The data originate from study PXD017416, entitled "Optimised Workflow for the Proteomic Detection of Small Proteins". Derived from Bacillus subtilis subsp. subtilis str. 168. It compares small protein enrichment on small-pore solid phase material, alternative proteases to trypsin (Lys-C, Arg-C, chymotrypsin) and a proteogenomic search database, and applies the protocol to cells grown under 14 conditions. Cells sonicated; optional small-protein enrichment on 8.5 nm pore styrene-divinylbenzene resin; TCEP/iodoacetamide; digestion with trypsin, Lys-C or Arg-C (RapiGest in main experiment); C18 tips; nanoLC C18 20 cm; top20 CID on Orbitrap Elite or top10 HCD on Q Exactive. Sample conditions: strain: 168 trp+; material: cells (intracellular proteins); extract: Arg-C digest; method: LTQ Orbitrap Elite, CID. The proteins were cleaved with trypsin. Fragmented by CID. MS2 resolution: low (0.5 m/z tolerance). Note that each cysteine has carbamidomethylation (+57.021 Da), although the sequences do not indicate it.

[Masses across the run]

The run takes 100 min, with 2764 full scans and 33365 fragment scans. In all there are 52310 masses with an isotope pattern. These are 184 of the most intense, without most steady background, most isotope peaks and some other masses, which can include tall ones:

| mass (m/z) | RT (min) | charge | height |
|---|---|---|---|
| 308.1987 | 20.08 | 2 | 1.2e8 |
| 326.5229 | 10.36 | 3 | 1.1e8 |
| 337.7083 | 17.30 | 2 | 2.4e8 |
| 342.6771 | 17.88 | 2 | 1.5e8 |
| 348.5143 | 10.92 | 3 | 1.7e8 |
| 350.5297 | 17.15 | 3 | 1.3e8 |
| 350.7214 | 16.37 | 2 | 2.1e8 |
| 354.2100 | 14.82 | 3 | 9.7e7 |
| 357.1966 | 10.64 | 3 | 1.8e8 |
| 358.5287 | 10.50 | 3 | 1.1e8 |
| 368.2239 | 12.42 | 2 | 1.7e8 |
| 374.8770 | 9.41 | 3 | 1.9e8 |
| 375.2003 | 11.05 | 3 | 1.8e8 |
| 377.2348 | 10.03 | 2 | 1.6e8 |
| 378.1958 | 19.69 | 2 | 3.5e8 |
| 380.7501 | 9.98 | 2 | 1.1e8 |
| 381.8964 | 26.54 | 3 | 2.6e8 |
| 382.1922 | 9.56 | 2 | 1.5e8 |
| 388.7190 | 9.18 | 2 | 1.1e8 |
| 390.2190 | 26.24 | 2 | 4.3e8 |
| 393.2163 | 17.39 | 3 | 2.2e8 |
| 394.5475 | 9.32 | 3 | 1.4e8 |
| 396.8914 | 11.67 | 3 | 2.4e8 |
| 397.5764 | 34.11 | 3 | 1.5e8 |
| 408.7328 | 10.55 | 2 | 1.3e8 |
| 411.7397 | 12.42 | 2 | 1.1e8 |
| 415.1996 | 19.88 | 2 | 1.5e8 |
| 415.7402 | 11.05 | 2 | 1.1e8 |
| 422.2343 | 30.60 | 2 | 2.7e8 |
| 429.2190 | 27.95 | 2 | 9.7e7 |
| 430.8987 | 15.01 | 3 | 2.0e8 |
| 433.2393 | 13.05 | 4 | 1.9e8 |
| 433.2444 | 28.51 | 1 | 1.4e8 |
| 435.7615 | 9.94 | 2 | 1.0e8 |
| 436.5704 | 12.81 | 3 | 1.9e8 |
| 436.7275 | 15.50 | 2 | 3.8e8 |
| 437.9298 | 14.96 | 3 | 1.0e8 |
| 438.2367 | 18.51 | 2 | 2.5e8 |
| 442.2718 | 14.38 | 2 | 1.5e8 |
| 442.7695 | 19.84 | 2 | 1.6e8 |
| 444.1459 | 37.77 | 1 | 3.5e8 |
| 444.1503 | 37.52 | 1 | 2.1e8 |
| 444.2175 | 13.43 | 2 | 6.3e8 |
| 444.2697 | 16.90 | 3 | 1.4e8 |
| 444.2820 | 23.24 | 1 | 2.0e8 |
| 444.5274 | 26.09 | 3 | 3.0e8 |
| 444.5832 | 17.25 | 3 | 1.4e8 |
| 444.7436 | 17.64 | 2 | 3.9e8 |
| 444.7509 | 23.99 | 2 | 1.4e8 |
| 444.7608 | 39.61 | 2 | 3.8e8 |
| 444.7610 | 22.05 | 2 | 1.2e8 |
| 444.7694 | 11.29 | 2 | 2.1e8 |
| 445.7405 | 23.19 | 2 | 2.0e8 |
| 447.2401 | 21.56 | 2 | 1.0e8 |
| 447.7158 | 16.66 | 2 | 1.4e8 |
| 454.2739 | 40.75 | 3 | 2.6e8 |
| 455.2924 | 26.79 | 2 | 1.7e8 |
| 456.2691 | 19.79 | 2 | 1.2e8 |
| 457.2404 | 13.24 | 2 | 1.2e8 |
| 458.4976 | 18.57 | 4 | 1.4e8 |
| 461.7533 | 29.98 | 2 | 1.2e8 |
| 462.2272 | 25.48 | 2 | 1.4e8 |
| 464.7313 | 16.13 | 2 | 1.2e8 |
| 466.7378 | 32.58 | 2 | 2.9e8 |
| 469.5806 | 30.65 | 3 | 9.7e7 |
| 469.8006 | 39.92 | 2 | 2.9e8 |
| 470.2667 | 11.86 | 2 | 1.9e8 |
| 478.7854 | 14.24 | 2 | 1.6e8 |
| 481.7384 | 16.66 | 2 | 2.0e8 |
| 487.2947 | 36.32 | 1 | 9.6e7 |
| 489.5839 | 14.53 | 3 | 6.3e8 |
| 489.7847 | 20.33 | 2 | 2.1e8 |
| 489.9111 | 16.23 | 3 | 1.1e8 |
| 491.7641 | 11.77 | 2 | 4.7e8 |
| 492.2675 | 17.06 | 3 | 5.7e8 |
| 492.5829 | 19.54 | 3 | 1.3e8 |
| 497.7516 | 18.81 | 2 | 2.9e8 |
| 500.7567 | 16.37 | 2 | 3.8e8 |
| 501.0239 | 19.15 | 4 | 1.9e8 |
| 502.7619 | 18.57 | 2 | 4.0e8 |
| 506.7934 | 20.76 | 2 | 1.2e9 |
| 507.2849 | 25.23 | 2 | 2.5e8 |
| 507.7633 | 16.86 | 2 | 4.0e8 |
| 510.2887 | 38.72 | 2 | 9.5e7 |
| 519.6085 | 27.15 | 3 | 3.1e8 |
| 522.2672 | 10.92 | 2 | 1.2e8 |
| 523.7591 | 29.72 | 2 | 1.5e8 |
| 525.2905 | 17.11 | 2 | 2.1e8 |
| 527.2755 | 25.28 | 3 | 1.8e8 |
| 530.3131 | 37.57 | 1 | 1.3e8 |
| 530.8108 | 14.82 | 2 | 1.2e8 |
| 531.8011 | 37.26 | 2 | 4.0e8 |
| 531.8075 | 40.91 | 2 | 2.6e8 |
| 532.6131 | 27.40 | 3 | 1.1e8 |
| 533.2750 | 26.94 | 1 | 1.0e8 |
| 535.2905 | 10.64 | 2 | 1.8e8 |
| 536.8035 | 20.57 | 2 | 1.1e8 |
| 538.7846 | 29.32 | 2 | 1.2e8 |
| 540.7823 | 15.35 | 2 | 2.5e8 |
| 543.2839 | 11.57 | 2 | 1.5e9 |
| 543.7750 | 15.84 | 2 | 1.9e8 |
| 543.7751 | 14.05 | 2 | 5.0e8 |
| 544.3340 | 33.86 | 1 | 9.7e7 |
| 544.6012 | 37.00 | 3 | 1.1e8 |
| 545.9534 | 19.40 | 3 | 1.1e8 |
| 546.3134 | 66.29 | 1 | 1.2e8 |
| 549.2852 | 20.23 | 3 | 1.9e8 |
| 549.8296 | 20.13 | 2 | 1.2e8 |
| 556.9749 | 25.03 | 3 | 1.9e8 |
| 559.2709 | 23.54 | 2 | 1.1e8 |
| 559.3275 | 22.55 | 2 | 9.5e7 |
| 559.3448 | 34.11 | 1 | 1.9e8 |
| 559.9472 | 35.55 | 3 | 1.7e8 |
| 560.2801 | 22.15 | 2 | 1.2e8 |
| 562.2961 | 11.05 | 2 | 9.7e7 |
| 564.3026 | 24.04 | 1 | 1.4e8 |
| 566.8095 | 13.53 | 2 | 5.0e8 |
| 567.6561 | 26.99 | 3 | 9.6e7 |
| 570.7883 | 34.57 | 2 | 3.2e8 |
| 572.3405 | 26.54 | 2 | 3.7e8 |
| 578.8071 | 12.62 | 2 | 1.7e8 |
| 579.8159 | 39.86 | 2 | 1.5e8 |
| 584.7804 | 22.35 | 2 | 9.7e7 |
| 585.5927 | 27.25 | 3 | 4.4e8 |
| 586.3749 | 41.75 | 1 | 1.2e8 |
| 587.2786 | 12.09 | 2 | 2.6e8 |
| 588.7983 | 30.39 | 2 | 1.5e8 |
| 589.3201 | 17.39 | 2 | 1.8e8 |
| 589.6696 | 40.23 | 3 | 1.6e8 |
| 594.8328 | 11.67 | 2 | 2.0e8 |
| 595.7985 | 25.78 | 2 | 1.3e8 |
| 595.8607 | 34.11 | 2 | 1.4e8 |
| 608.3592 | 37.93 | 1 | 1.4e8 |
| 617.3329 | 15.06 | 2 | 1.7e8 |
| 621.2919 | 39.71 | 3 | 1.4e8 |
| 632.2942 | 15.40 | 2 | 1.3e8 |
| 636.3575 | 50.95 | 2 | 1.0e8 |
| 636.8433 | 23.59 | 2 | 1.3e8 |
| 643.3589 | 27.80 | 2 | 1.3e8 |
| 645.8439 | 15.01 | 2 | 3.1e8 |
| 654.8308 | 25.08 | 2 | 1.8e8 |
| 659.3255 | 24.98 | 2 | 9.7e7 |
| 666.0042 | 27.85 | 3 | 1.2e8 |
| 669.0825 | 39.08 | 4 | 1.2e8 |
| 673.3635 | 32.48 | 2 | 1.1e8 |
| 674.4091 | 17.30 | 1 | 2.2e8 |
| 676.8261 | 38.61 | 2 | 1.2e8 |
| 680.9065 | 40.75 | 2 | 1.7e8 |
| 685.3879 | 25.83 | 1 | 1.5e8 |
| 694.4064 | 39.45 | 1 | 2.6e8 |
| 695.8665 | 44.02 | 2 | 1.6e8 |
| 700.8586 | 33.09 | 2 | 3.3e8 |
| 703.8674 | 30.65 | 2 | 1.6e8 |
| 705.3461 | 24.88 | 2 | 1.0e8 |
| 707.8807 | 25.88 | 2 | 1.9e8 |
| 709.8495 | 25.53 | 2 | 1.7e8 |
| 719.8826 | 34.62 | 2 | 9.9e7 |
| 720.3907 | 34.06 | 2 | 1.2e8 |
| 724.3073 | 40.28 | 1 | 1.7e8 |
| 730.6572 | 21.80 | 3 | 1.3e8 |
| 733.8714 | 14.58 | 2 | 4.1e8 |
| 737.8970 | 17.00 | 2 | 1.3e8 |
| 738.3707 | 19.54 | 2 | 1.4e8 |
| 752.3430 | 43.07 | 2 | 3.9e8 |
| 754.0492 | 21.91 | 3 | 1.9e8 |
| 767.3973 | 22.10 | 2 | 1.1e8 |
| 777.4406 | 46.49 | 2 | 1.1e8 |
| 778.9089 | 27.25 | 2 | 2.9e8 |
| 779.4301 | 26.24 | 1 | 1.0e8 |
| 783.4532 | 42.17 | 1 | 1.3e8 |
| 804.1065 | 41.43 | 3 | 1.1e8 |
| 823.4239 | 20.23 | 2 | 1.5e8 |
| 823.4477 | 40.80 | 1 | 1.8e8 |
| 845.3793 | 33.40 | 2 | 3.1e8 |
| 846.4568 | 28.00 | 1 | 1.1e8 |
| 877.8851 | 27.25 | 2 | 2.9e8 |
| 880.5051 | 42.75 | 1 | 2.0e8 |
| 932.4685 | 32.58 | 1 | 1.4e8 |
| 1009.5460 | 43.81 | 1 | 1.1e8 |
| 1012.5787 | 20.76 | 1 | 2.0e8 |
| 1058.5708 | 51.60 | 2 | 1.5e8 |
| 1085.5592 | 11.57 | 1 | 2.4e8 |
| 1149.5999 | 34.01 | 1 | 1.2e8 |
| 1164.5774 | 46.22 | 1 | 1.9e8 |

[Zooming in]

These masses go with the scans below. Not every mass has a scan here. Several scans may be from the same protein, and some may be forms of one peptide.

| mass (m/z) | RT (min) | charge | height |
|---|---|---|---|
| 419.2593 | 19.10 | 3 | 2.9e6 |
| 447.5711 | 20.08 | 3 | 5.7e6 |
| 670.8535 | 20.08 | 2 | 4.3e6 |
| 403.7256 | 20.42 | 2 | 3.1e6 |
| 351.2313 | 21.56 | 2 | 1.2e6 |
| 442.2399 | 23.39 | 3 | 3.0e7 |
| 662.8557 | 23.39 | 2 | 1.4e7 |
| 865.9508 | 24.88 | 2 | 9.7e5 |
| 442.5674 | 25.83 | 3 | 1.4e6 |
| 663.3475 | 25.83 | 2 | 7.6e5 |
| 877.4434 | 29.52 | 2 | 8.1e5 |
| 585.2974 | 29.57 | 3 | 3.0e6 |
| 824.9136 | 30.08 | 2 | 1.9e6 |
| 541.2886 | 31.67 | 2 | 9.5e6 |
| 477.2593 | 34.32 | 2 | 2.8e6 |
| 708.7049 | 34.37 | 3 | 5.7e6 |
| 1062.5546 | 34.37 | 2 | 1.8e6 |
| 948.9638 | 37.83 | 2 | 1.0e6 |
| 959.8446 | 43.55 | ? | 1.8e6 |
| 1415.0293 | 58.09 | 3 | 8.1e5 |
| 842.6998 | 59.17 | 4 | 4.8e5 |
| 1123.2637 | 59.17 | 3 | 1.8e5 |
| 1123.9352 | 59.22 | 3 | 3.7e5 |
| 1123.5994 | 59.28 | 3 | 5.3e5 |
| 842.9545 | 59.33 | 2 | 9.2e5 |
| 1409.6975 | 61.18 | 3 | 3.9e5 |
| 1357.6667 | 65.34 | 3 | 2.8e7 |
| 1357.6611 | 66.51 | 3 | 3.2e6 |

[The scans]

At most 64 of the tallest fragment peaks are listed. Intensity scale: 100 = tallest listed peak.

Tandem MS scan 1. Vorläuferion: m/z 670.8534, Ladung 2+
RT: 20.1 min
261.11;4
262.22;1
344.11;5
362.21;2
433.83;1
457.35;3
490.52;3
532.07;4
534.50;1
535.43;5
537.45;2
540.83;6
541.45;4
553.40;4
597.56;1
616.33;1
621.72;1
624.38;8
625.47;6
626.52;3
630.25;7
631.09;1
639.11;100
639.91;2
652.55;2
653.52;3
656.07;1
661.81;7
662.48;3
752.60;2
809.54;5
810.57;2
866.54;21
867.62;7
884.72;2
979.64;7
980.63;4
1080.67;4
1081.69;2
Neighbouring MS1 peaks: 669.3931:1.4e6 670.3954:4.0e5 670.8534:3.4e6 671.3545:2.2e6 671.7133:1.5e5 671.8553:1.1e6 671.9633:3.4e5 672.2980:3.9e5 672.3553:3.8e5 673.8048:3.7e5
Assignments: 537.45 = y4 | 624.38 = y5 +S | 752.60 = y6 +K | 809.54 = y7 +G | 866.54 = y8 +G | 979.64 = y9 +I | 490.52 = y9^2 | 1080.67 = y10 +T | 261.11 = b2 +M[Oxidation]L | 362.21 = b3 +T | 344.11 = b3-18 | 457.35 = b4-18 | 810.57 = y7 M+1 | 867.62 = y8 M+1 | 980.63 = y9 M+1 | 1081.69 = y10 M+1
Assignment: M[Oxidation]LTIGGKSFQSR
Assignment confidence: near certain, 99%

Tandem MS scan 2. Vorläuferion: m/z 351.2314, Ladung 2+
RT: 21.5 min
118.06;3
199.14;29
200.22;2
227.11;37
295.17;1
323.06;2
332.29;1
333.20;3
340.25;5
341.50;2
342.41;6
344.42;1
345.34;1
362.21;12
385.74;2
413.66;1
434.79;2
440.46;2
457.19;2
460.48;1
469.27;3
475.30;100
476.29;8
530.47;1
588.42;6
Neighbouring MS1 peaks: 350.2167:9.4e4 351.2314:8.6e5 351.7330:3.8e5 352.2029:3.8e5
Assignments: 362.21 = y4 | 475.30 = y5 +L | 588.42 = y6 +L | 227.11 = b2 +LL | 340.25 = b3 +L | 457.19 = y5-18 | 199.14 = a2 | 342.41 = p-18^2 | 476.29 = y5 M+1
Assignment: LLLGTGK
Assignment confidence: very likely, 90%

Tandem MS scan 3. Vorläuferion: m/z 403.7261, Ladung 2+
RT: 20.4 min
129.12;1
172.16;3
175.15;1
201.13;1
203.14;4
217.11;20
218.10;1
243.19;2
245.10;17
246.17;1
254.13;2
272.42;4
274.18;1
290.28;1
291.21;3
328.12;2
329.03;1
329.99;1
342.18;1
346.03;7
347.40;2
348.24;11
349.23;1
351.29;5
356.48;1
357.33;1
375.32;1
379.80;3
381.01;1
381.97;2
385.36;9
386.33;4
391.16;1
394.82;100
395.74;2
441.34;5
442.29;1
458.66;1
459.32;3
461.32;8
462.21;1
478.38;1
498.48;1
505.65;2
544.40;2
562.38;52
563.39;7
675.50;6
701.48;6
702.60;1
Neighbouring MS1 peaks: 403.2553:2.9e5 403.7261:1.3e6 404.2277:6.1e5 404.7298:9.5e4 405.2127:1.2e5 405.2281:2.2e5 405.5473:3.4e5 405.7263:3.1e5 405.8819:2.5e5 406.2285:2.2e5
Assignments: 291.21 = y3 +GKS | 348.24 = y4 +G | 461.32 = y5 +I | 562.38 = y6 +T | 675.50 = y7 +L | 245.10 = b2 +ML | 459.32 = b4 +TI | 701.48 = b7 +GGK | 351.29 = b7^2 | 544.40 = y6-18 | 441.34 = b4-18 | 217.11 = a2 or y2-17 | 394.82 = p-18^2 | 442.29 = b4-18 M+1 | 462.21 = y5 M+1 | 563.39 = y6 M+1 | 702.60 = b7 M+1
Assignment: MLTIGGKS
Assignment confidence: near certain, 99%

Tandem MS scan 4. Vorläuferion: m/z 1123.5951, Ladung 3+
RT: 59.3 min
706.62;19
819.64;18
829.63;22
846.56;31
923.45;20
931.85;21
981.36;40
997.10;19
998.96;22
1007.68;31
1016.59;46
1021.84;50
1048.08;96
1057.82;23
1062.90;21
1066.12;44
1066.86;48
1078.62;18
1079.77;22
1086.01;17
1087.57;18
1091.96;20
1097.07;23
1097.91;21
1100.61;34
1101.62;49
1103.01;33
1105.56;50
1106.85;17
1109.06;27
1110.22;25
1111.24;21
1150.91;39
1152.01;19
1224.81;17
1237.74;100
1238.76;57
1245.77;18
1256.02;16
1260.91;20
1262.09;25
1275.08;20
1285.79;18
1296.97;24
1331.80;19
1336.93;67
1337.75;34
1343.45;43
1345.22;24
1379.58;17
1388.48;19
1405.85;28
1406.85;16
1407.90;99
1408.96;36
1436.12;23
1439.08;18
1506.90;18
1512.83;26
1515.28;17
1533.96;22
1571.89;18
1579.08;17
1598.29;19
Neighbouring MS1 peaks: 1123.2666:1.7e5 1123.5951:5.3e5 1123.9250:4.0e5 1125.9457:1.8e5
Assignments: 706.62 = y6 | 819.64 = y7 +I | 1021.84 = y9 +SD | 1150.91 = y10 +E | 1237.74 = y11 +S | 1336.93 = y12 +V | 1407.90 = y13 +A | 1506.90 = y14 +V | 1097.07 = y20^2 | 1515.28 = y28^2 | 1571.89 = y29^2 +L | 846.56 = b8 | 1405.85 = b13 | 1066.86 = b20^2 | 1512.83 = b28^2 | 1598.29 = b30^2 +AV | 829.63 = b8-17 | 1057.82 = b20-18^2 | 1152.01 = y10 M+1 | 1238.76 = y11 M+1 | 1337.75 = y12 M+1 | 1406.85 = b13 M+1 | 1408.96 = y13 M+1
Assignment: LLLGTGKYPSFDIQ[Deamidated]KEAVAVSESDILTFAVR
Assignment confidence: toss-up, 45%
Other possibilities: LLLGTGKYPSFDIQKEAVAVSESDILTFAVR via the M+1 peak - long shot, 30%; another sequence or form - long shot, 25%
Either deamidation, or the instrument picked a heavier isotope.

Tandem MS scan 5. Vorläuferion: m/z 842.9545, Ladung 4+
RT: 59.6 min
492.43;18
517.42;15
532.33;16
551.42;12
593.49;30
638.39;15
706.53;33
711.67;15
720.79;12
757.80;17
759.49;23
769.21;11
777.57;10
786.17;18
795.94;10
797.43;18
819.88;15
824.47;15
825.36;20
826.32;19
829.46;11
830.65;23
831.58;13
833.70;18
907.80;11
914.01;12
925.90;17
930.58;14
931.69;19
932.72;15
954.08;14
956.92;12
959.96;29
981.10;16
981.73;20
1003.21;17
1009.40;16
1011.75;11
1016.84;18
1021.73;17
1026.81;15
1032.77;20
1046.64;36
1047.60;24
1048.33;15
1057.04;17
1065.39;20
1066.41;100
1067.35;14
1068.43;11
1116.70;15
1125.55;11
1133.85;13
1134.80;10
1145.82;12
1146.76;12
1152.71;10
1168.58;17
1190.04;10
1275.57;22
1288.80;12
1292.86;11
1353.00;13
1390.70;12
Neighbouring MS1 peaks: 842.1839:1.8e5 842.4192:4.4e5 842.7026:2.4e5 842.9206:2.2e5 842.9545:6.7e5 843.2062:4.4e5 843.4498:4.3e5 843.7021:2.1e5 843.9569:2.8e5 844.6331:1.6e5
Assignments: 492.43 = y4 | 593.49 = y5 +T | 706.53 = y6 +L | 1021.73 = y9 +SDI | 1292.86 = b12 | 931.69 = b17^2 | 981.10 = b18^2 +V | 1016.84 = b19^2 +A | 1066.41 = b20^2 +V | 1275.57 = b24^2
Assignment: LLLGTGKYPSFDIQKEAVAVSESDILTFAVR via the M+1 peak
Assignment confidence: very likely, 85%
Other possibilities: another sequence or form - long shot, 15%

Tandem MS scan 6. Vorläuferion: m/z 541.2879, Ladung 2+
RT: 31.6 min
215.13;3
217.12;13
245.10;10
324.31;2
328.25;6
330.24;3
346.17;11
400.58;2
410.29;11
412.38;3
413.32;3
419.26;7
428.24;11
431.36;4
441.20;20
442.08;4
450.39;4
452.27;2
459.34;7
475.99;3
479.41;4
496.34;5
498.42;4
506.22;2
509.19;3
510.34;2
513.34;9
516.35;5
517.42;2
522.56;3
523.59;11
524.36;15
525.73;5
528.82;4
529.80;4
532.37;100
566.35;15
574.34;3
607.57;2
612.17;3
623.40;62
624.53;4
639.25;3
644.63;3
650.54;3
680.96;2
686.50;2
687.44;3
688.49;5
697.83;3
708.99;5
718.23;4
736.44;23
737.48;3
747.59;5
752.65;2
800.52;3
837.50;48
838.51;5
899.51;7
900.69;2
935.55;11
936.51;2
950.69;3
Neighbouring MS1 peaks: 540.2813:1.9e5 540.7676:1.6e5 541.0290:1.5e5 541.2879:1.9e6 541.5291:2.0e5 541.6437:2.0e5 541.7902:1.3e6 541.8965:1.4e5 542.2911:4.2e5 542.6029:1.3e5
Relative to scan 3, this peptide measures about 275.12 Da heavier. Shared peaks include that scan's b2 and b4. Shifted by that mass: scan 3's y3 to 566.35 (y5 here), y4 to 623.40 (y6 here), y5 to 736.44 (y7 here), y6 to 837.50 (y8 here).
Assignments: 566.35 = y5 | 623.40 = y6 +G | 736.44 = y7 +I | 837.50 = y8 +T | 245.10 = b2 +ML | 346.17 = b3 +T | 459.34 = b4 +I | 516.35 = b5 +G | 935.55 = b9 | 410.29 = y8-18^2 | 328.25 = b3-18 | 441.20 = b4-18 | 498.42 = b5-18 | 217.12 = a2 | 431.36 = a4 | 532.37 = p-18^2 | 442.08 = b4-18 M+1 | 517.42 = b5 M+1 | 624.53 = y6 M+1 | 737.48 = y7 M+1 | 838.51 = y8 M+1 | 936.51 = b9 M+1
Assignment: MLTIGGKSFQ
Assignment confidence: near certain, 99%

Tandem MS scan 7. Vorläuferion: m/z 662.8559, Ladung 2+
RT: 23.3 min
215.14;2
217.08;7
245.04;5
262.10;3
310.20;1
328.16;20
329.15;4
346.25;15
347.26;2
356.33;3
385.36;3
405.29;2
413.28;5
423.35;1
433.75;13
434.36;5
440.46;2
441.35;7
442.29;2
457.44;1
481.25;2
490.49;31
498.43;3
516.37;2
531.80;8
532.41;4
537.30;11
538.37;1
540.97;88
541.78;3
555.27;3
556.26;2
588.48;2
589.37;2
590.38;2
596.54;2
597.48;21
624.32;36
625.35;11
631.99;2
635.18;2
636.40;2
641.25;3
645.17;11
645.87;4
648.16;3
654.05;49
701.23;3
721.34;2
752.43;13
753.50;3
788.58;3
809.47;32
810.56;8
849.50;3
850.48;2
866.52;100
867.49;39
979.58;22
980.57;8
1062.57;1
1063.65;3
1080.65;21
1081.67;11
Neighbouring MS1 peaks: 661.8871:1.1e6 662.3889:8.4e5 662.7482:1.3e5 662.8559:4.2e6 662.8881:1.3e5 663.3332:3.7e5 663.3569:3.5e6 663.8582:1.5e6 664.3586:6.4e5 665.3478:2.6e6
Compared with scan 1, the neutral mass is about 15.99 Da lighter. The peaks in common include that scan's y4, y5, y6, y7, y8, y9, y9^2 and y10. Moved by the same mass: scan 1's b3 to 346.25.
Assignments: 262.10 = y2 +SR | 537.30 = y4 +FQ | 624.32 = y5 +S | 752.43 = y6 +K | 809.47 = y7 +G | 405.29 = y7^2 | 866.52 = y8 +G | 433.75 = y8^2 | 979.58 = y9 +I | 490.49 = y9^2 | 1080.65 = y10 +T | 540.97 = y10^2 | 597.48 = y11^2 +L | 346.25 = b3 +MLT | 516.37 = b5 +IG | 788.58 = b8 +GKS | 1063.65 = b10 +FQ | 849.50 = y8-17 | 1062.57 = y10-18 | 328.16 = b3-18 | 441.35 = b4-18 | 498.43 = b5-18 | 555.27 = b6-18 | 217.08 = a2 | 654.05 = p-18^2 | 538.37 = y4 M+1 | 625.35 = y5 M+1 | 753.50 = y6 M+1 | 810.56 = y7 M+1 | 850.48 = y8-17 M+1 | 867.49 = y8 M+1 | 980.57 = y9 M+1 | 1081.67 = y10 M+1
Assignment: MLTIGGKSFQSR
Assignment confidence: near certain, 99%

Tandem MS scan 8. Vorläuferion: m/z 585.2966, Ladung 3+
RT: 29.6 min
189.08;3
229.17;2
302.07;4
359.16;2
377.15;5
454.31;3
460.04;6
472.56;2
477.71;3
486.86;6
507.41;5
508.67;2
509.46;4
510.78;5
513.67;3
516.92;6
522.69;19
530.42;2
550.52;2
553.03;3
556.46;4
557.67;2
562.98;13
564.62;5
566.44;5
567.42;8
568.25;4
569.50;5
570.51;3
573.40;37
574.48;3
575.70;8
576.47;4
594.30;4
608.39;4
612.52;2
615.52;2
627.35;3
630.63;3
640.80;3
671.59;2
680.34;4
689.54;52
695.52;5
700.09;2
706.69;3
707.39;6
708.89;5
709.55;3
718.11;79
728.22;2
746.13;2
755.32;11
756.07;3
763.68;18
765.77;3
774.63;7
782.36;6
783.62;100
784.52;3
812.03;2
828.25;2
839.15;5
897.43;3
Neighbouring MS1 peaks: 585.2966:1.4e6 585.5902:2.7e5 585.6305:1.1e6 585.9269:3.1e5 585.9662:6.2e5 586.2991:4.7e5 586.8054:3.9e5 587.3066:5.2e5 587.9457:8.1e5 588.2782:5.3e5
Assignments: 507.41 = y4 | 608.39 = y5 +T | 695.52 = y6 +S | 782.36 = y7 +S | 897.43 = y8 +D | 562.98 = y10^2 +KV | 689.54 = y13^2 +PGV | 718.11 = y14^2 +G | 783.62 = y15^2 +M | 522.69 = y15^3 | 189.08 = b2 +ST | 377.15 = b4 +MG | 573.40 = b12^2 | 755.32 = b15^2 +TFN
Assignment: STMGPGVKVDSSTFNVK
Assignment confidence: near certain, 99%

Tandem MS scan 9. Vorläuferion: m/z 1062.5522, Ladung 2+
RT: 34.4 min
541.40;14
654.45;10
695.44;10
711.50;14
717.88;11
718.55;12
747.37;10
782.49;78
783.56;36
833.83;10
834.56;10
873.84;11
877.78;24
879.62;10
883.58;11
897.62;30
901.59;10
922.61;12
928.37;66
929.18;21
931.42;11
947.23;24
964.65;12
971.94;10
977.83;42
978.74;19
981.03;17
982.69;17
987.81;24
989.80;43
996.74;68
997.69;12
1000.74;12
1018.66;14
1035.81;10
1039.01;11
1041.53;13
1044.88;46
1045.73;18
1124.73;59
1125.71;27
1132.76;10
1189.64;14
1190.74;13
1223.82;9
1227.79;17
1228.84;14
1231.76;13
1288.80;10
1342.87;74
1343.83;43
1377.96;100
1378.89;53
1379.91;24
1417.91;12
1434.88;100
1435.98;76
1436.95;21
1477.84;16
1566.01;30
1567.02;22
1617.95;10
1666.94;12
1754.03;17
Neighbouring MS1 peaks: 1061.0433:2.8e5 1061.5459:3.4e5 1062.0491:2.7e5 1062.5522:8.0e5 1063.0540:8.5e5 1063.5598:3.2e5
Compared with scan 8, the neutral mass is about 370.22 Da heavier. Recurring here: scan 8's y6, y7 and y8.
Assignments: 695.44 = y6 | 782.49 = y7 +S | 897.62 = y8 +D | 996.74 = y9 +V | 1124.73 = y10 +K | 1223.82 = y11 +V | 1377.96 = y13 +PG | 1434.88 = y14 +G | 1566.01 = y15 +M | 1666.94 = y16 +T | 1754.03 = y17 +S | 877.78 = y17^2 | 928.37 = y18^2 +T | 977.83 = y19^2 +V | 901.59 = b10 | 1000.74 = b11 +V | 1227.79 = b13 +KV | 1342.87 = b14 +D | 1617.95 = b17 +SST | 989.80 = b20^2 +FNV | 879.62 = y8-18 | 1417.91 = y14-17 | 541.40 = b6-18 | 883.58 = b10-18 | 982.69 = b11-18 | 783.56 = y7 M+1 | 997.69 = y9 M+1 | 1125.71 = y10 M+1 | 1228.84 = b13 M+1 | 1343.83 = b14 M+1 | 1378.89 = y13 M+1 | 1435.98 = y14 M+1 | 1567.02 = y15 M+1
Assignment: VAVTSTMGPGVKVDSSTFNVK
Assignment confidence: near certain, 99%

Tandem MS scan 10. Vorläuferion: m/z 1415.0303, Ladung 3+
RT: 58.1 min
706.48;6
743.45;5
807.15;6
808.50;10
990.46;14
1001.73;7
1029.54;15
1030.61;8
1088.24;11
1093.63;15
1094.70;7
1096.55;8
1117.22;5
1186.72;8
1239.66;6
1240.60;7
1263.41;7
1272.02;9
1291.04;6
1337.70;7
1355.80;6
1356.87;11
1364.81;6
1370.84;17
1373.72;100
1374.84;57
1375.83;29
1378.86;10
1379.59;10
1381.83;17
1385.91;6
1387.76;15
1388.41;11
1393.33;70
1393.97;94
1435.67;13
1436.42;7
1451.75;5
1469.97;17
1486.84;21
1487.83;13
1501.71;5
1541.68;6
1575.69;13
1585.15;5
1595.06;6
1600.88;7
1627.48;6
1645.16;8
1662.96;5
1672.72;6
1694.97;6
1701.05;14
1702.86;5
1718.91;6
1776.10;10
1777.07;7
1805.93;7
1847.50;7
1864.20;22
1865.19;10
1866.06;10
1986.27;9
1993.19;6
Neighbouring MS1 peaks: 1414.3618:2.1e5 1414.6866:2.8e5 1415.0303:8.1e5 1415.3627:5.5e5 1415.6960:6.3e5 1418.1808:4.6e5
Assignments: 990.46 = y10 | 1373.72 = y14 | 1486.84 = y15 +L | 1701.05 = y17 +TL | 1864.20 = y18 +Y | 1096.55 = y21^2 +LSK | 1469.97 = y27^2 | 1575.69 = y29^2 +PN[Deamidated] | 1718.91 = y32^2 +ASQ | 1093.63 = b9 | 1694.97 = b14 | 1272.02 = b21^2 | 1379.59 = b23^2 +TL | 1541.68 = b26^2 +LPN | 1627.48 = b28^2 +TA | 1355.80 = y14-18 | 1805.93 = b15-18 | 1263.41 = b21-18^2 | 1435.67 = b24^2 or b12-17 | 1094.70 = b9 M+1 | 1374.84 = y14 M+1 | 1487.83 = y15 M+1 | 1865.19 = y18 M+1
Assignment: RM[Oxidation]NIFEASQPN[Deamidated]FLEQ[Deamidated]LDLSKYTLLPNTAGASTAEEAVR
Assignment confidence: likely, 65%
Other possibilities: RM[Oxidation]NIFEASQ[Deamidated]PNFLEQ[Deamidated]LDLSKYTLLPNTAGASTAEEAVR - long shot, 5%; another sequence or form - long shot, 30%
Too few site-determining ions to place the modification firmly.

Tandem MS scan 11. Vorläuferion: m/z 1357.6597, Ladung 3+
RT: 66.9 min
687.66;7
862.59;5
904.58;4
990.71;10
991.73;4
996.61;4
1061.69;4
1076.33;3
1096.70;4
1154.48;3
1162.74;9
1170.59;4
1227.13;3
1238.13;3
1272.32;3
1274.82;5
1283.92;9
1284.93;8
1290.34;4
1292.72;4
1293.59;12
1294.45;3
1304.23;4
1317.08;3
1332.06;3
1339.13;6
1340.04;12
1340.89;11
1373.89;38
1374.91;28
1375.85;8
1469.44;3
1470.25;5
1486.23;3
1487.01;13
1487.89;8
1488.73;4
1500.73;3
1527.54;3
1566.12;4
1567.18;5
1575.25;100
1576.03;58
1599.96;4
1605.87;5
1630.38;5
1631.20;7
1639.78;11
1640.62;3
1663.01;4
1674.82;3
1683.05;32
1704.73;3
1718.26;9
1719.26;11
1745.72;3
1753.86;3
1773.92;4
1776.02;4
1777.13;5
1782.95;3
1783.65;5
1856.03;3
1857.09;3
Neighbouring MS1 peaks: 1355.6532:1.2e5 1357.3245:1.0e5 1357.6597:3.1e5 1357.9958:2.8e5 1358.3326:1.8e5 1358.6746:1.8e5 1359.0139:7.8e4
Assignments: 862.59 = y8 | 990.71 = y10 +GA | 1061.69 = y11 +A | 1162.74 = y12 +T | 1373.89 = y14 +PN | 687.66 = y14^2 | 1487.01 = y15 +L | 1599.96 = y16 +L | 1154.48 = y22^2 | 1274.82 = y24^2 +QL | 1469.44 = y27^2 +FLE | 1575.25 = y29^2 +PN | 1718.26 = y32^2 +ASQ | 1293.59 = b22^2 | 991.73 = y10 M+1 | 1374.91 = y14 M+1 | 1487.89 = y15 M+1
Assignment: M[Oxidation]NIFDASQPNFLEQLDLSKYTLLPNTAGASTAEEAVR
Assignment confidence: very likely, 90%

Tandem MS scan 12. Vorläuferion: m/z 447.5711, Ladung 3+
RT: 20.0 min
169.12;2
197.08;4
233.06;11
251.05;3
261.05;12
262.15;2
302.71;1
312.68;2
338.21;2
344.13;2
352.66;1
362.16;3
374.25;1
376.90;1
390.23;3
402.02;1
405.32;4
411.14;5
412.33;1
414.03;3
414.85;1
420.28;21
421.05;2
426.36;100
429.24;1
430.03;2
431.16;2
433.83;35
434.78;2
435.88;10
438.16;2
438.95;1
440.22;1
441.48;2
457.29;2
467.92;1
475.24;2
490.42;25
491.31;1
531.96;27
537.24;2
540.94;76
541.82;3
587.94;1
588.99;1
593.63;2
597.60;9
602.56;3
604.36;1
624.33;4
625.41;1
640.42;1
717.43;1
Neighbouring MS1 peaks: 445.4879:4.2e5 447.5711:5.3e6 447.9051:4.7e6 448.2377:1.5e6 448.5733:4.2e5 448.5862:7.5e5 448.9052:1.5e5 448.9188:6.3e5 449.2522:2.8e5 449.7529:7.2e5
Same neutral mass as scan 1, at another charge and at about the same time. Recurring here: scan 1's b2, b3, y5 and y9^2.
Assignments: 390.23 = y3 +QSR | 624.33 = y5 +SF | 312.68 = y5^2 | 405.32 = y7^2 +GK | 433.83 = y8^2 +G | 490.42 = y9^2 +I | 540.94 = y10^2 +T | 597.60 = y11^2 +L | 261.05 = b2 +M[Oxidation]L | 362.16 = b3 +T | 233.06 = a2 | 531.96 = y10-18^2 or b10-17^2 | 625.41 = y5 M+1
Assignment: M[Oxidation]LTIGGKSFQSR
Assignment confidence: near certain, 99%

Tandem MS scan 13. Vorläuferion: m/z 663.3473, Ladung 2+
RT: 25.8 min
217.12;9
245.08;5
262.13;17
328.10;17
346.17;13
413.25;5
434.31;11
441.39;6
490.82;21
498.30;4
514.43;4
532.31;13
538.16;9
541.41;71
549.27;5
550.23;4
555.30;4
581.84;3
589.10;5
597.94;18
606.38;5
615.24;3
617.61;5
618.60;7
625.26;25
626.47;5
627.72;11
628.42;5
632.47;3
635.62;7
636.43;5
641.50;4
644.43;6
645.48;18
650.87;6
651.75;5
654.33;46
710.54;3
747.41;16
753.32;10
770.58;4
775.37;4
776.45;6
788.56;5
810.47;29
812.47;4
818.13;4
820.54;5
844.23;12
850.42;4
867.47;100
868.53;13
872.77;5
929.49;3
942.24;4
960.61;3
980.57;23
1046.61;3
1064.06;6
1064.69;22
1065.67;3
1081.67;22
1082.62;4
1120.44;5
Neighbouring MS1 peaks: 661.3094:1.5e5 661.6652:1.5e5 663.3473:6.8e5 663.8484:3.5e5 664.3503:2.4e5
Against scan 7, this peptide measures about 0.98 Da heavier. The peaks in common include scan 7's b3, b8, y2, y9^2, y10^2 and y11^2.
Assignments: 262.13 = y2 +SR | 538.16 = y4 +FQ[Deamidated] | 625.26 = y5 +S | 753.32 = y6 +K | 810.47 = y7 +G | 867.47 = y8 +G | 434.31 = y8^2 | 980.57 = y9 +I | 490.82 = y9^2 | 1081.67 = y10 +T | 541.41 = y10^2 | 597.94 = y11^2 +L | 346.17 = b3 +MLT | 788.56 = b8 | 1064.69 = b10 +FQ[Deamidated] | 850.42 = y8-17 | 532.31 = y10-18^2 | 328.10 = b3-18 | 441.39 = b4-18 | 498.30 = b5-18 | 555.30 = b6-18 | 770.58 = b8-18 | 1046.61 = b10-18 | 217.12 = a2 | 654.33 = p-18^2 | 868.53 = y8 M+1 | 1065.67 = b10 M+1 | 1082.62 = y10 M+1
Assignment: MLTIGGKSFQ[Deamidated]SR
Assignment confidence: near certain, 98%

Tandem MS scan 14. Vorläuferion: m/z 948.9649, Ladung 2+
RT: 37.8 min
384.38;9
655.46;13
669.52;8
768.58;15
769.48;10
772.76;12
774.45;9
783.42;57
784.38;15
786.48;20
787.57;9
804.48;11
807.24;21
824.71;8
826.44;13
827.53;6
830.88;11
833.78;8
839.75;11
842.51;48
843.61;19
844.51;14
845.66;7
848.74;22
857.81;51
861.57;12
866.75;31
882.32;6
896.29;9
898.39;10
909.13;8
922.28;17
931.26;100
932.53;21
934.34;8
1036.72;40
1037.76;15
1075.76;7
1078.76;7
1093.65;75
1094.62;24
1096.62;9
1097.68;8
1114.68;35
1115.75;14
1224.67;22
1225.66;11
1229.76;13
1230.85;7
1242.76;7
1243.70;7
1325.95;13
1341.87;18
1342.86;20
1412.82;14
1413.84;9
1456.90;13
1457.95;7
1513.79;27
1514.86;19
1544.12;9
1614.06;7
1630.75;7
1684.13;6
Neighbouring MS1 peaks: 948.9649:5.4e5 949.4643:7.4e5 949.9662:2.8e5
Assignments: 783.42 = y7 | 1036.72 = y10 +PGV | 1093.65 = y11 +G | 1224.67 = y12 +M | 1412.82 = y14 +ST | 1513.79 = y15 +T | 1684.13 = y17 +AV | 842.51 = y17^2 | 384.38 = b4 | 804.48 = b8 | 861.57 = b9 +G | 1114.68 = b12 +PGV | 1242.76 = b13 +K | 1341.87 = b14 +V | 1456.90 = b15 +D | 866.75 = b18^2 +SST | 1075.76 = y11-18 | 786.48 = b8-18 | 1096.62 = b12-18 | 1614.06 = b17-17 | 655.46 = b7-18 or y6 | 807.24 = y16^2 or b17-18^2 | 784.38 = y7 M+1 | 787.57 = b8-18 M+1 | 1037.76 = y10 M+1 | 1094.62 = y11 M+1 | 1115.75 = b12 M+1 | 1225.66 = y12 M+1 | 1413.84 = y14 M+1 | 1457.95 = b15 M+1 | 1514.86 = y15 M+1
Assignment: NVAVTSTMGPGVKVDSSTF
Assignment confidence: near certain, 99%

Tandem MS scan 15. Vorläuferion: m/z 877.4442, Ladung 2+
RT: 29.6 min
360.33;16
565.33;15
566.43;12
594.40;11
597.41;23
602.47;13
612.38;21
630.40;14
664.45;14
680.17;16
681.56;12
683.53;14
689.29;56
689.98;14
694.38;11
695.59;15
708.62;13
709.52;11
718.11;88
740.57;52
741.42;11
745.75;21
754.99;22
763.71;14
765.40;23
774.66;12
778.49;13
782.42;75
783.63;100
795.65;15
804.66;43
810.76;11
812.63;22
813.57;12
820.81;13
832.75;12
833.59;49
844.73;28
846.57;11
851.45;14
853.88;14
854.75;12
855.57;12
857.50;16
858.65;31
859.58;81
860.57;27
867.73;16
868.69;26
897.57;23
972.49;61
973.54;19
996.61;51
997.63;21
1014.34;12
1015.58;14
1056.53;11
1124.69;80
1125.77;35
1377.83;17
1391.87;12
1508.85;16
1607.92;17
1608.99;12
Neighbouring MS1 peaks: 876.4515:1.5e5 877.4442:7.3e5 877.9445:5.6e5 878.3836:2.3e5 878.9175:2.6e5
The same neutral mass as scan 8, at another charge and at about the same time. The peaks in common include scan 8's y6, y7, y8, y14^2 and y15^2.
Assignments: 360.33 = y3 +NVK | 695.59 = y6 +STF | 782.42 = y7 +S | 897.57 = y8 +D | 996.61 = y9 +V | 1124.69 = y10 +K | 1377.83 = y13 +PGV | 718.11 = y14^2 +G | 783.63 = y15^2 +M | 630.40 = b7 | 857.50 = b9 +KV | 972.49 = b10 +D | 1508.85 = b15 | 1607.92 = b16 +V | 804.66 = b16^2 | 765.40 = y7-17 | 740.57 = b8-18 | 602.47 = a7 | 612.38 = b7-18 or y11^2 | 868.69 = p-18^2 | 973.54 = b10 M+1 | 997.63 = y9 M+1 | 1125.77 = y10 M+1 | 1608.99 = b16 M+1
Assignment: STMGPGVKVDSSTFNVK
Assignment confidence: near certain, 99%

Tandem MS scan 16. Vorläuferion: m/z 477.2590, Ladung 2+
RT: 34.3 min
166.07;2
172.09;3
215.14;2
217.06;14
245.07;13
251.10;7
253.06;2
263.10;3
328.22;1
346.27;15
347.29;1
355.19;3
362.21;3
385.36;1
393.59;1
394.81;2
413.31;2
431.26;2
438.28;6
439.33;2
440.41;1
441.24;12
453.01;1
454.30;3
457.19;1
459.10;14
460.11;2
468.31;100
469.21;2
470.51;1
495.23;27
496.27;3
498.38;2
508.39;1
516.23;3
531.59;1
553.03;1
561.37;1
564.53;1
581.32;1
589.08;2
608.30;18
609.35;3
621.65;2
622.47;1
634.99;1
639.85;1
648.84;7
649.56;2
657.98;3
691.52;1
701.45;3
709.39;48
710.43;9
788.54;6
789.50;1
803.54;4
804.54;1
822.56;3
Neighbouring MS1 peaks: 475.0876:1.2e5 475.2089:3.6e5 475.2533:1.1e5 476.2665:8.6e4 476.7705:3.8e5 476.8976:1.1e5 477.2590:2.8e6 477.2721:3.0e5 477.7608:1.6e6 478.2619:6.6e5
Relative to scan 6, the neutral mass is about 128.06 Da lighter. The peaks in common include that scan's b2, b3, b4 and b5. Moved by the same mass: that scan's y5 to 438.28 (y4 here), y6 to 495.23 (y5 here), y7 to 608.30 (y6 here), y8 to 709.39 (y7 here).
Assignments: 166.07 = y1 +F | 253.06 = y2 +S | 438.28 = y4 +GK | 495.23 = y5 +G | 608.30 = y6 +I | 709.39 = y7 +T | 355.19 = y7^2 | 822.56 = y8 +L | 245.07 = b2 +ML | 346.27 = b3 +T | 459.10 = b4 +I | 516.23 = b5 +G | 701.45 = b7 +GK | 788.54 = b8 +S | 441.24 = b4-18 | 498.38 = b5-18 | 217.06 = a2 | 431.26 = a4 | 468.31 = p-18^2 | 439.33 = y4 M+1 | 460.11 = b4 M+1 | 496.27 = y5 M+1 | 609.35 = y6 M+1 | 710.43 = y7 M+1 | 789.50 = b8 M+1
Assignment: MLTIGGKSF
Assignment confidence: near certain, 99%

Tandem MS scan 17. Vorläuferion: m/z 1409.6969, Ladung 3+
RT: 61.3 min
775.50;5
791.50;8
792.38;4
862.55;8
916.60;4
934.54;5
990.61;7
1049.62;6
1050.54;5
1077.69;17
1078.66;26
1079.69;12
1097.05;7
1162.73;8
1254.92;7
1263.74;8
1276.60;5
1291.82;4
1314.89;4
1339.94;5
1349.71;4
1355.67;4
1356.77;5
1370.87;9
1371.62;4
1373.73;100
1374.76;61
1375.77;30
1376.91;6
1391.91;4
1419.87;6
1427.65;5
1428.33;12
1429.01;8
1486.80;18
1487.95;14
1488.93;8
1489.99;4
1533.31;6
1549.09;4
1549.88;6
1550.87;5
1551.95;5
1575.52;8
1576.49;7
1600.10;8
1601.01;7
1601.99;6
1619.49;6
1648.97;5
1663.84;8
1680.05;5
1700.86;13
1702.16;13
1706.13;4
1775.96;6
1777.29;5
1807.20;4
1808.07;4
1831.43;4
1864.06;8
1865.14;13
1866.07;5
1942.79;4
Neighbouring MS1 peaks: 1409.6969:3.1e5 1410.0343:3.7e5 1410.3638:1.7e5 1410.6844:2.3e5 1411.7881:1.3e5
Against scan 11, this peptide measures about 156.11 Da heavier. Shared peaks include scan 11's y8, y10, y12, y14, y15 and y16.
Assignments: 862.55 = y8 | 990.61 = y10 +GA | 1162.73 = y12 +TA | 1276.60 = y13 +N | 1373.73 = y14 +P | 1486.80 = y15 +L | 1600.10 = y16 +L | 1700.86 = y17 +T | 1864.06 = y18 +Y | 1680.05 = b14 | 1314.89 = b22^2 | 1533.31 = b26^2 | 1619.49 = b28^2 +TA | 916.60 = y9-17 | 1355.67 = y14-18 | 1356.77 = y14-17 | 934.54 = b8-17 | 1374.76 = y14 M+1 | 1487.95 = y15 M+1 | 1601.01 = y16 M+1
Assignment: RM[Oxidation]NIFDASQPNFLEQLDLSKYTLLPNTAGASTAEEAVR
Assignment confidence: very likely, 90%

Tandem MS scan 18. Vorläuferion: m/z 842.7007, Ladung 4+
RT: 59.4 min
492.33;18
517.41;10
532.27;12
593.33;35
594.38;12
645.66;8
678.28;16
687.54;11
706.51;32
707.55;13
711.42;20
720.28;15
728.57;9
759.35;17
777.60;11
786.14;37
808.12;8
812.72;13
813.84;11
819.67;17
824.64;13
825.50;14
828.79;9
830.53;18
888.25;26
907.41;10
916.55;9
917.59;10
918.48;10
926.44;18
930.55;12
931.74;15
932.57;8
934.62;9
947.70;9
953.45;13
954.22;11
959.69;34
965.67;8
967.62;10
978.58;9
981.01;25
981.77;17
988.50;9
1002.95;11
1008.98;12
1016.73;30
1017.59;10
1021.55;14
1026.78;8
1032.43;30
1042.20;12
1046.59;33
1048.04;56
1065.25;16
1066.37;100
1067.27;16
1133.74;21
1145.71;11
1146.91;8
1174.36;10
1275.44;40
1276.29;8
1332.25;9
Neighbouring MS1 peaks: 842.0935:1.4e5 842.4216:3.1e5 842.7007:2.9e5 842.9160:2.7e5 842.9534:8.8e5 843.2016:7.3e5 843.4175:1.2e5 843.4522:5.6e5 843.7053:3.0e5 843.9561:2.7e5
Assignments: 492.33 = y4 | 593.33 = y5 +T | 706.51 = y6 +L | 819.67 = y7 +I | 934.62 = y8 +D | 1021.55 = y9 +S | 1048.04 = y29^3 | 931.74 = b17^2 | 981.01 = b18^2 +V | 1016.73 = b19^2 +A | 1066.37 = b20^2 +V | 1174.36 = b22^2 +SE | 1275.44 = b24^2 +SD | 959.69 = b27^3 +ILT | 916.55 = y8-18 | 594.38 = y5 M+1 | 707.55 = y6 M+1
Assignment: LLLGTGKYPSFDIQKEAVAVSESDILTFAVR
Assignment confidence: near certain, 99%

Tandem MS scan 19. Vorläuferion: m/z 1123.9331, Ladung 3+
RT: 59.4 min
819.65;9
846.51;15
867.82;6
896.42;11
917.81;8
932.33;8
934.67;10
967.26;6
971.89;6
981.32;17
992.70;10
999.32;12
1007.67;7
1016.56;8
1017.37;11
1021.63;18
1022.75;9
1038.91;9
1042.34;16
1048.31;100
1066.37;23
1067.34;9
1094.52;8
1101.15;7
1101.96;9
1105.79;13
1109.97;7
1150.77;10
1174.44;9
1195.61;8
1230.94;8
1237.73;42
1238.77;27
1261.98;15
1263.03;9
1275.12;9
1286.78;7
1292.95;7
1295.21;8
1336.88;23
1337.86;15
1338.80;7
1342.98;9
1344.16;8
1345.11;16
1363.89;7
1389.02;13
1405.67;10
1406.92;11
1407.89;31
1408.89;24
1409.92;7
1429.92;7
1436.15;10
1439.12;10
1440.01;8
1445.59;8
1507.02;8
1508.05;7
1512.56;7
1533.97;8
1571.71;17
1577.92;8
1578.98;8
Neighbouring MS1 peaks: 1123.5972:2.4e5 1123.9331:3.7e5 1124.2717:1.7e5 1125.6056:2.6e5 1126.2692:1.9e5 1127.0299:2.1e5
Assignments: 819.65 = y7 | 934.67 = y8 +D | 1021.63 = y9 +S | 1150.77 = y10 +E | 1237.73 = y11 +S | 1336.88 = y12 +V | 1407.89 = y13 +A | 1577.92 = y15 +AV | 1048.31 = y29^3 | 846.51 = b8 | 1292.95 = b12 | 932.33 = b17^2 | 1017.37 = b19^2 +VA | 1389.02 = b26^2 | 896.42 = y24^3 or b16^2 | 1022.75 = y9 M+1 | 1238.77 = y11 M+1 | 1337.86 = y12 M+1 | 1408.89 = y13 M+1 | 1578.98 = y15 M+1
Assignment: LLLGTGKYPSFDIQ[Deamidated]KEAVAVSESDILTFAVR via the M+1 peak
Assignment confidence: toss-up, 45%
Other possibilities: LLLGTGKYPSFDIQKEAVAVSESDILTFAVR via the M+2 peak - toss-up, 45%
Either deamidation, or the instrument picked a heavier isotope.

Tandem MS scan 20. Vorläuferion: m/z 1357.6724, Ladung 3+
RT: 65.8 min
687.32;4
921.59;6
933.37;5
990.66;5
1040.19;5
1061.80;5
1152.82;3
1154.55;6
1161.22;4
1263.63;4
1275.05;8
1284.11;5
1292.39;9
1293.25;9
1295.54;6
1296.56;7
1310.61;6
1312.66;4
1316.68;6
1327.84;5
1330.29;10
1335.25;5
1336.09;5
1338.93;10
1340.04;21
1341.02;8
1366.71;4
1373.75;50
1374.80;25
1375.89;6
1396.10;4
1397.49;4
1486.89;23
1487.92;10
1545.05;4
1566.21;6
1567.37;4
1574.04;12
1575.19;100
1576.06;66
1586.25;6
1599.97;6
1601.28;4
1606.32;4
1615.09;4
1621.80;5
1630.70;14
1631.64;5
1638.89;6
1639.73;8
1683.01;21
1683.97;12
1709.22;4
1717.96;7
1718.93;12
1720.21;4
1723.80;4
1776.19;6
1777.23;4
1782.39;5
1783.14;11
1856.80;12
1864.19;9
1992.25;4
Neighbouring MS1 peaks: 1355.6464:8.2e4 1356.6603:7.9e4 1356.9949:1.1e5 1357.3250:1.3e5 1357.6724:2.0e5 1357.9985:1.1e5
Same precursor as scan 11. The peaks in common include that scan's y11, y14, y15, y16, y22^2, y24^2, y29^2 and y32^2.
Assignments: 990.66 = y10 | 1061.80 = y11 +A | 1373.75 = y14 +PNT | 1486.89 = y15 +L | 1599.97 = y16 +L | 1992.25 = y19 +KYT | 1040.19 = y20^2 +S | 1154.55 = y22^2 +DL | 1275.05 = y24^2 +QL | 1396.10 = y26^2 +LE | 1575.19 = y29^2 +PNF | 1638.89 = y30^2 +Q | 1717.96 = y32^2 +AS | 1330.29 = y25-18^2 | 1263.63 = b11-18 | 1864.19 = b34^2 or y18 | 1374.80 = y14 M+1 | 1487.92 = y15 M+1
Assignment: M[Oxidation]NIFDASQPNFLEQLDLSKYTLLPNTAGASTAEEAVR
Assignment confidence: very likely, 90%

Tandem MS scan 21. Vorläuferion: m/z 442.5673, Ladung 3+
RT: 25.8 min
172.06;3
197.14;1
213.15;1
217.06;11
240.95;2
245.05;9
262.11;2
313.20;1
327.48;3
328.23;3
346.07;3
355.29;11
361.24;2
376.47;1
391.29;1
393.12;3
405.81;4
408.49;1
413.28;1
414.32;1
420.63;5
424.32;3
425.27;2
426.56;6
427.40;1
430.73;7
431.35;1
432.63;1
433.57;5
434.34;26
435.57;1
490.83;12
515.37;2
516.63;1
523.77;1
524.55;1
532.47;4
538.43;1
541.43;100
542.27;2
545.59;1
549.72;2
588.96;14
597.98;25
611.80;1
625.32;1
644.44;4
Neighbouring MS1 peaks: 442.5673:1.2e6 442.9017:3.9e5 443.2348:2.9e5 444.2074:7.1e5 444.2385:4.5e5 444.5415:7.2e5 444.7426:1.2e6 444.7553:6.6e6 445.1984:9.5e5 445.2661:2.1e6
Same neutral mass as scan 13, at another charge and at about the same time. Recurring here: scan 13's b3, y8^2, y9^2, y10^2 and y11^2.
Assignments: 405.81 = y7^2 | 434.34 = y8^2 +G | 490.83 = y9^2 +I | 541.43 = y10^2 +T | 597.98 = y11^2 +L | 245.05 = b2 +ML | 346.07 = b3 +T | 355.29 = y10-18^3 | 588.96 = y11-18^2 | 217.06 = a2
Assignment: MLTIGGKSFQ[Deamidated]SR
Assignment confidence: near certain, 98%

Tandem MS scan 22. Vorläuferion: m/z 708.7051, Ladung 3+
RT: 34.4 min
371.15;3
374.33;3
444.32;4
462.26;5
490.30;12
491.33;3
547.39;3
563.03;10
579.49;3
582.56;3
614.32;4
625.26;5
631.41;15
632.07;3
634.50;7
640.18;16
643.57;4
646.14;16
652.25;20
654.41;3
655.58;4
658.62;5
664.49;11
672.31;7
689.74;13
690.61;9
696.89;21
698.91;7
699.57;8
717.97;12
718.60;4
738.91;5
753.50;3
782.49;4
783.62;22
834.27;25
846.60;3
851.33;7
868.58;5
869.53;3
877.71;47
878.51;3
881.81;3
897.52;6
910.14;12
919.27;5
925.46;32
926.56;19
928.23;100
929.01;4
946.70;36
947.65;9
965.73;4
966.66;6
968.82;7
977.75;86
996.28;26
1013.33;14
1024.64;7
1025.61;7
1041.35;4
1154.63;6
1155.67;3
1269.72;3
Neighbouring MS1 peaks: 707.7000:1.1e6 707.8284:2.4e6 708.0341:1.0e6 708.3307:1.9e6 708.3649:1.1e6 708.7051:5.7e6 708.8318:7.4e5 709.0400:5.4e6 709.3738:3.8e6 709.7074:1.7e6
The same neutral mass as scan 9, at another charge and at about the same time. Recurring here: scan 9's y7, y8, y9, y17^2, y18^2 and y19^2.
Assignments: 782.49 = y7 | 897.52 = y8 +D | 996.28 = y9 +V | 563.03 = y10^2 +K | 689.74 = y13^2 +PGV | 717.97 = y14^2 +G | 783.62 = y15^2 +M | 834.27 = y16^2 +T | 877.71 = y17^2 +S | 928.23 = y18^2 +T | 977.75 = y19^2 +V | 652.25 = y19^3 | 1013.33 = y20^2 +A | 371.15 = b4 | 614.32 = b13^2 | 490.30 = y4-17 | 491.33 = y4-17 M+1
Assignment: VAVTSTMGPGVKVDSSTFNVK
Assignment confidence: near certain, 99%

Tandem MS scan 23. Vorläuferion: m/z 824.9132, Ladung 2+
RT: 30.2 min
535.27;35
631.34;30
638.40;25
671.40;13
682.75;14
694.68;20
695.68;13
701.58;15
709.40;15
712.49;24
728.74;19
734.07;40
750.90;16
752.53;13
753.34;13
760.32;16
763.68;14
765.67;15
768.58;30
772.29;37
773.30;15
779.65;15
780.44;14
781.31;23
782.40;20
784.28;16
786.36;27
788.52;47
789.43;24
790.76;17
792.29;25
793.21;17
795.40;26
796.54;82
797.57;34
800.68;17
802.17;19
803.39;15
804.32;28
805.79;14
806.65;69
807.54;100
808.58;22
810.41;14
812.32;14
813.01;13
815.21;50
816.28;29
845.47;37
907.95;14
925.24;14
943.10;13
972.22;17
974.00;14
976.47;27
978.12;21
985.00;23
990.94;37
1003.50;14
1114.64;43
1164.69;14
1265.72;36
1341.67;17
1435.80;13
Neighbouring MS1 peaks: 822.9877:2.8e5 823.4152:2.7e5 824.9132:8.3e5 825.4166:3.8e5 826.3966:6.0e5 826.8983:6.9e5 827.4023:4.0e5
Relative to scan 14, this peptide measures about 248.10 Da lighter. Shared peaks include scan 14's b8, b12 and b14. Shifted by that mass: that scan's y7 to 535.27 (y5 here), y10 to 788.52 (y8 here), y11 to 845.47 (y9 here), y12 to 976.47 (y10 here), y14 to 1164.69 (y12 here).
Assignments: 535.27 = y5 | 788.52 = y8 +PGV | 845.47 = y9 +G | 976.47 = y10 +M | 1164.69 = y12 +ST | 1265.72 = y13 +T | 1435.80 = y15 +AV | 804.32 = b8 | 1114.64 = b12 | 1341.67 = b14 +KV | 786.36 = b8-18 | 789.43 = y8 M+1
Assignment: NVAVTSTMGPGVKVDSS
Assignment confidence: near certain, 99%

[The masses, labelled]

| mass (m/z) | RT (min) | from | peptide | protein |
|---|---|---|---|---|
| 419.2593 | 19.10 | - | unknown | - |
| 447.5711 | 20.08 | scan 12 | M[Oxidation]LTIGGKSFQSR | thiG |
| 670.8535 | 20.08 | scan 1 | M[Oxidation]LTIGGKSFQSR | thiG |
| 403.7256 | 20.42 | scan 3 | MLTIGGKS | thiG |
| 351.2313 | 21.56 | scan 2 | LLLGTGK | thiG |
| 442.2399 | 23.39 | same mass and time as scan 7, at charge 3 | MLTIGGKSFQSR | thiG |
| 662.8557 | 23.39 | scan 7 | MLTIGGKSFQSR | thiG |
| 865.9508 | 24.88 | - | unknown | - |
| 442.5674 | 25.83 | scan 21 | MLTIGGKSFQ[Deamidated]SR | thiG |
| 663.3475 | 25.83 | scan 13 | MLTIGGKSFQ[Deamidated]SR | thiG |
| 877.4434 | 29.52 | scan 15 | STMGPGVKVDSSTFNVK | rplA |
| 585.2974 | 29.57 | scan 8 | STMGPGVKVDSSTFNVK | rplA |
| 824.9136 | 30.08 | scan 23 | NVAVTSTMGPGVKVDSS | rplA |
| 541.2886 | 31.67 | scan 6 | MLTIGGKSFQ | thiG |
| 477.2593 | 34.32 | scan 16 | MLTIGGKSF | thiG |
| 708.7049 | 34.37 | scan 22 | VAVTSTMGPGVKVDSSTFNVK | rplA |
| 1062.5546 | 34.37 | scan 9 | VAVTSTMGPGVKVDSSTFNVK | rplA |
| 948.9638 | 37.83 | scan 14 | NVAVTSTMGPGVKVDSSTF | rplA |
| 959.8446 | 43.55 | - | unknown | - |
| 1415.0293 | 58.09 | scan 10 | RM[Oxidation]NIFEASQPN[Deamidated]FLEQ[Deamidated]LDLSKYTLLPNTAGASTAEEAVR (uncertain) | thiG, if the peptide is right |
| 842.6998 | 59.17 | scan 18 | LLLGTGKYPSFDIQKEAVAVSESDILTFAVR | thiG |
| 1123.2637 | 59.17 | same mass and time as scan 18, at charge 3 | LLLGTGKYPSFDIQKEAVAVSESDILTFAVR | thiG |
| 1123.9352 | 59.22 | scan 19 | LLLGTGKYPSFDIQ[Deamidated]KEAVAVSESDILTFAVR via the M+1 peak (uncertain) | thiG |
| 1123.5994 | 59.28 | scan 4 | LLLGTGKYPSFDIQ[Deamidated]KEAVAVSESDILTFAVR (only a guess) | thiG, if the peptide is right |
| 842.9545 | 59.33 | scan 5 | LLLGTGKYPSFDIQKEAVAVSESDILTFAVR via the M+1 peak | thiG |
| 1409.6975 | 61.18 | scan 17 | RM[Oxidation]NIFDASQPNFLEQLDLSKYTLLPNTAGASTAEEAVR | a variant or close relative of thiG |
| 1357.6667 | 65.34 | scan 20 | M[Oxidation]NIFDASQPNFLEQLDLSKYTLLPNTAGASTAEEAVR | a variant or close relative of thiG |
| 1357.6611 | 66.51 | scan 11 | M[Oxidation]NIFDASQPNFLEQLDLSKYTLLPNTAGASTAEEAVR | a variant or close relative of thiG |

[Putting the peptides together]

- Scans 1, 2, 3, 5, 6, 7, 11, 12, 13, 16, 17, 18, 19, 20 and 21: 8 peptides of Thiazole synthase (thiG, O31618) or of its close relatives. Scans 4 and 10 may belong here too.
- Scans 8, 9, 14, 15, 22 and 23: 4 peptides of Large ribosomal subunit protein uL1 (rplA, Q06797). These scans cover residues 211-232 of its 232 residues.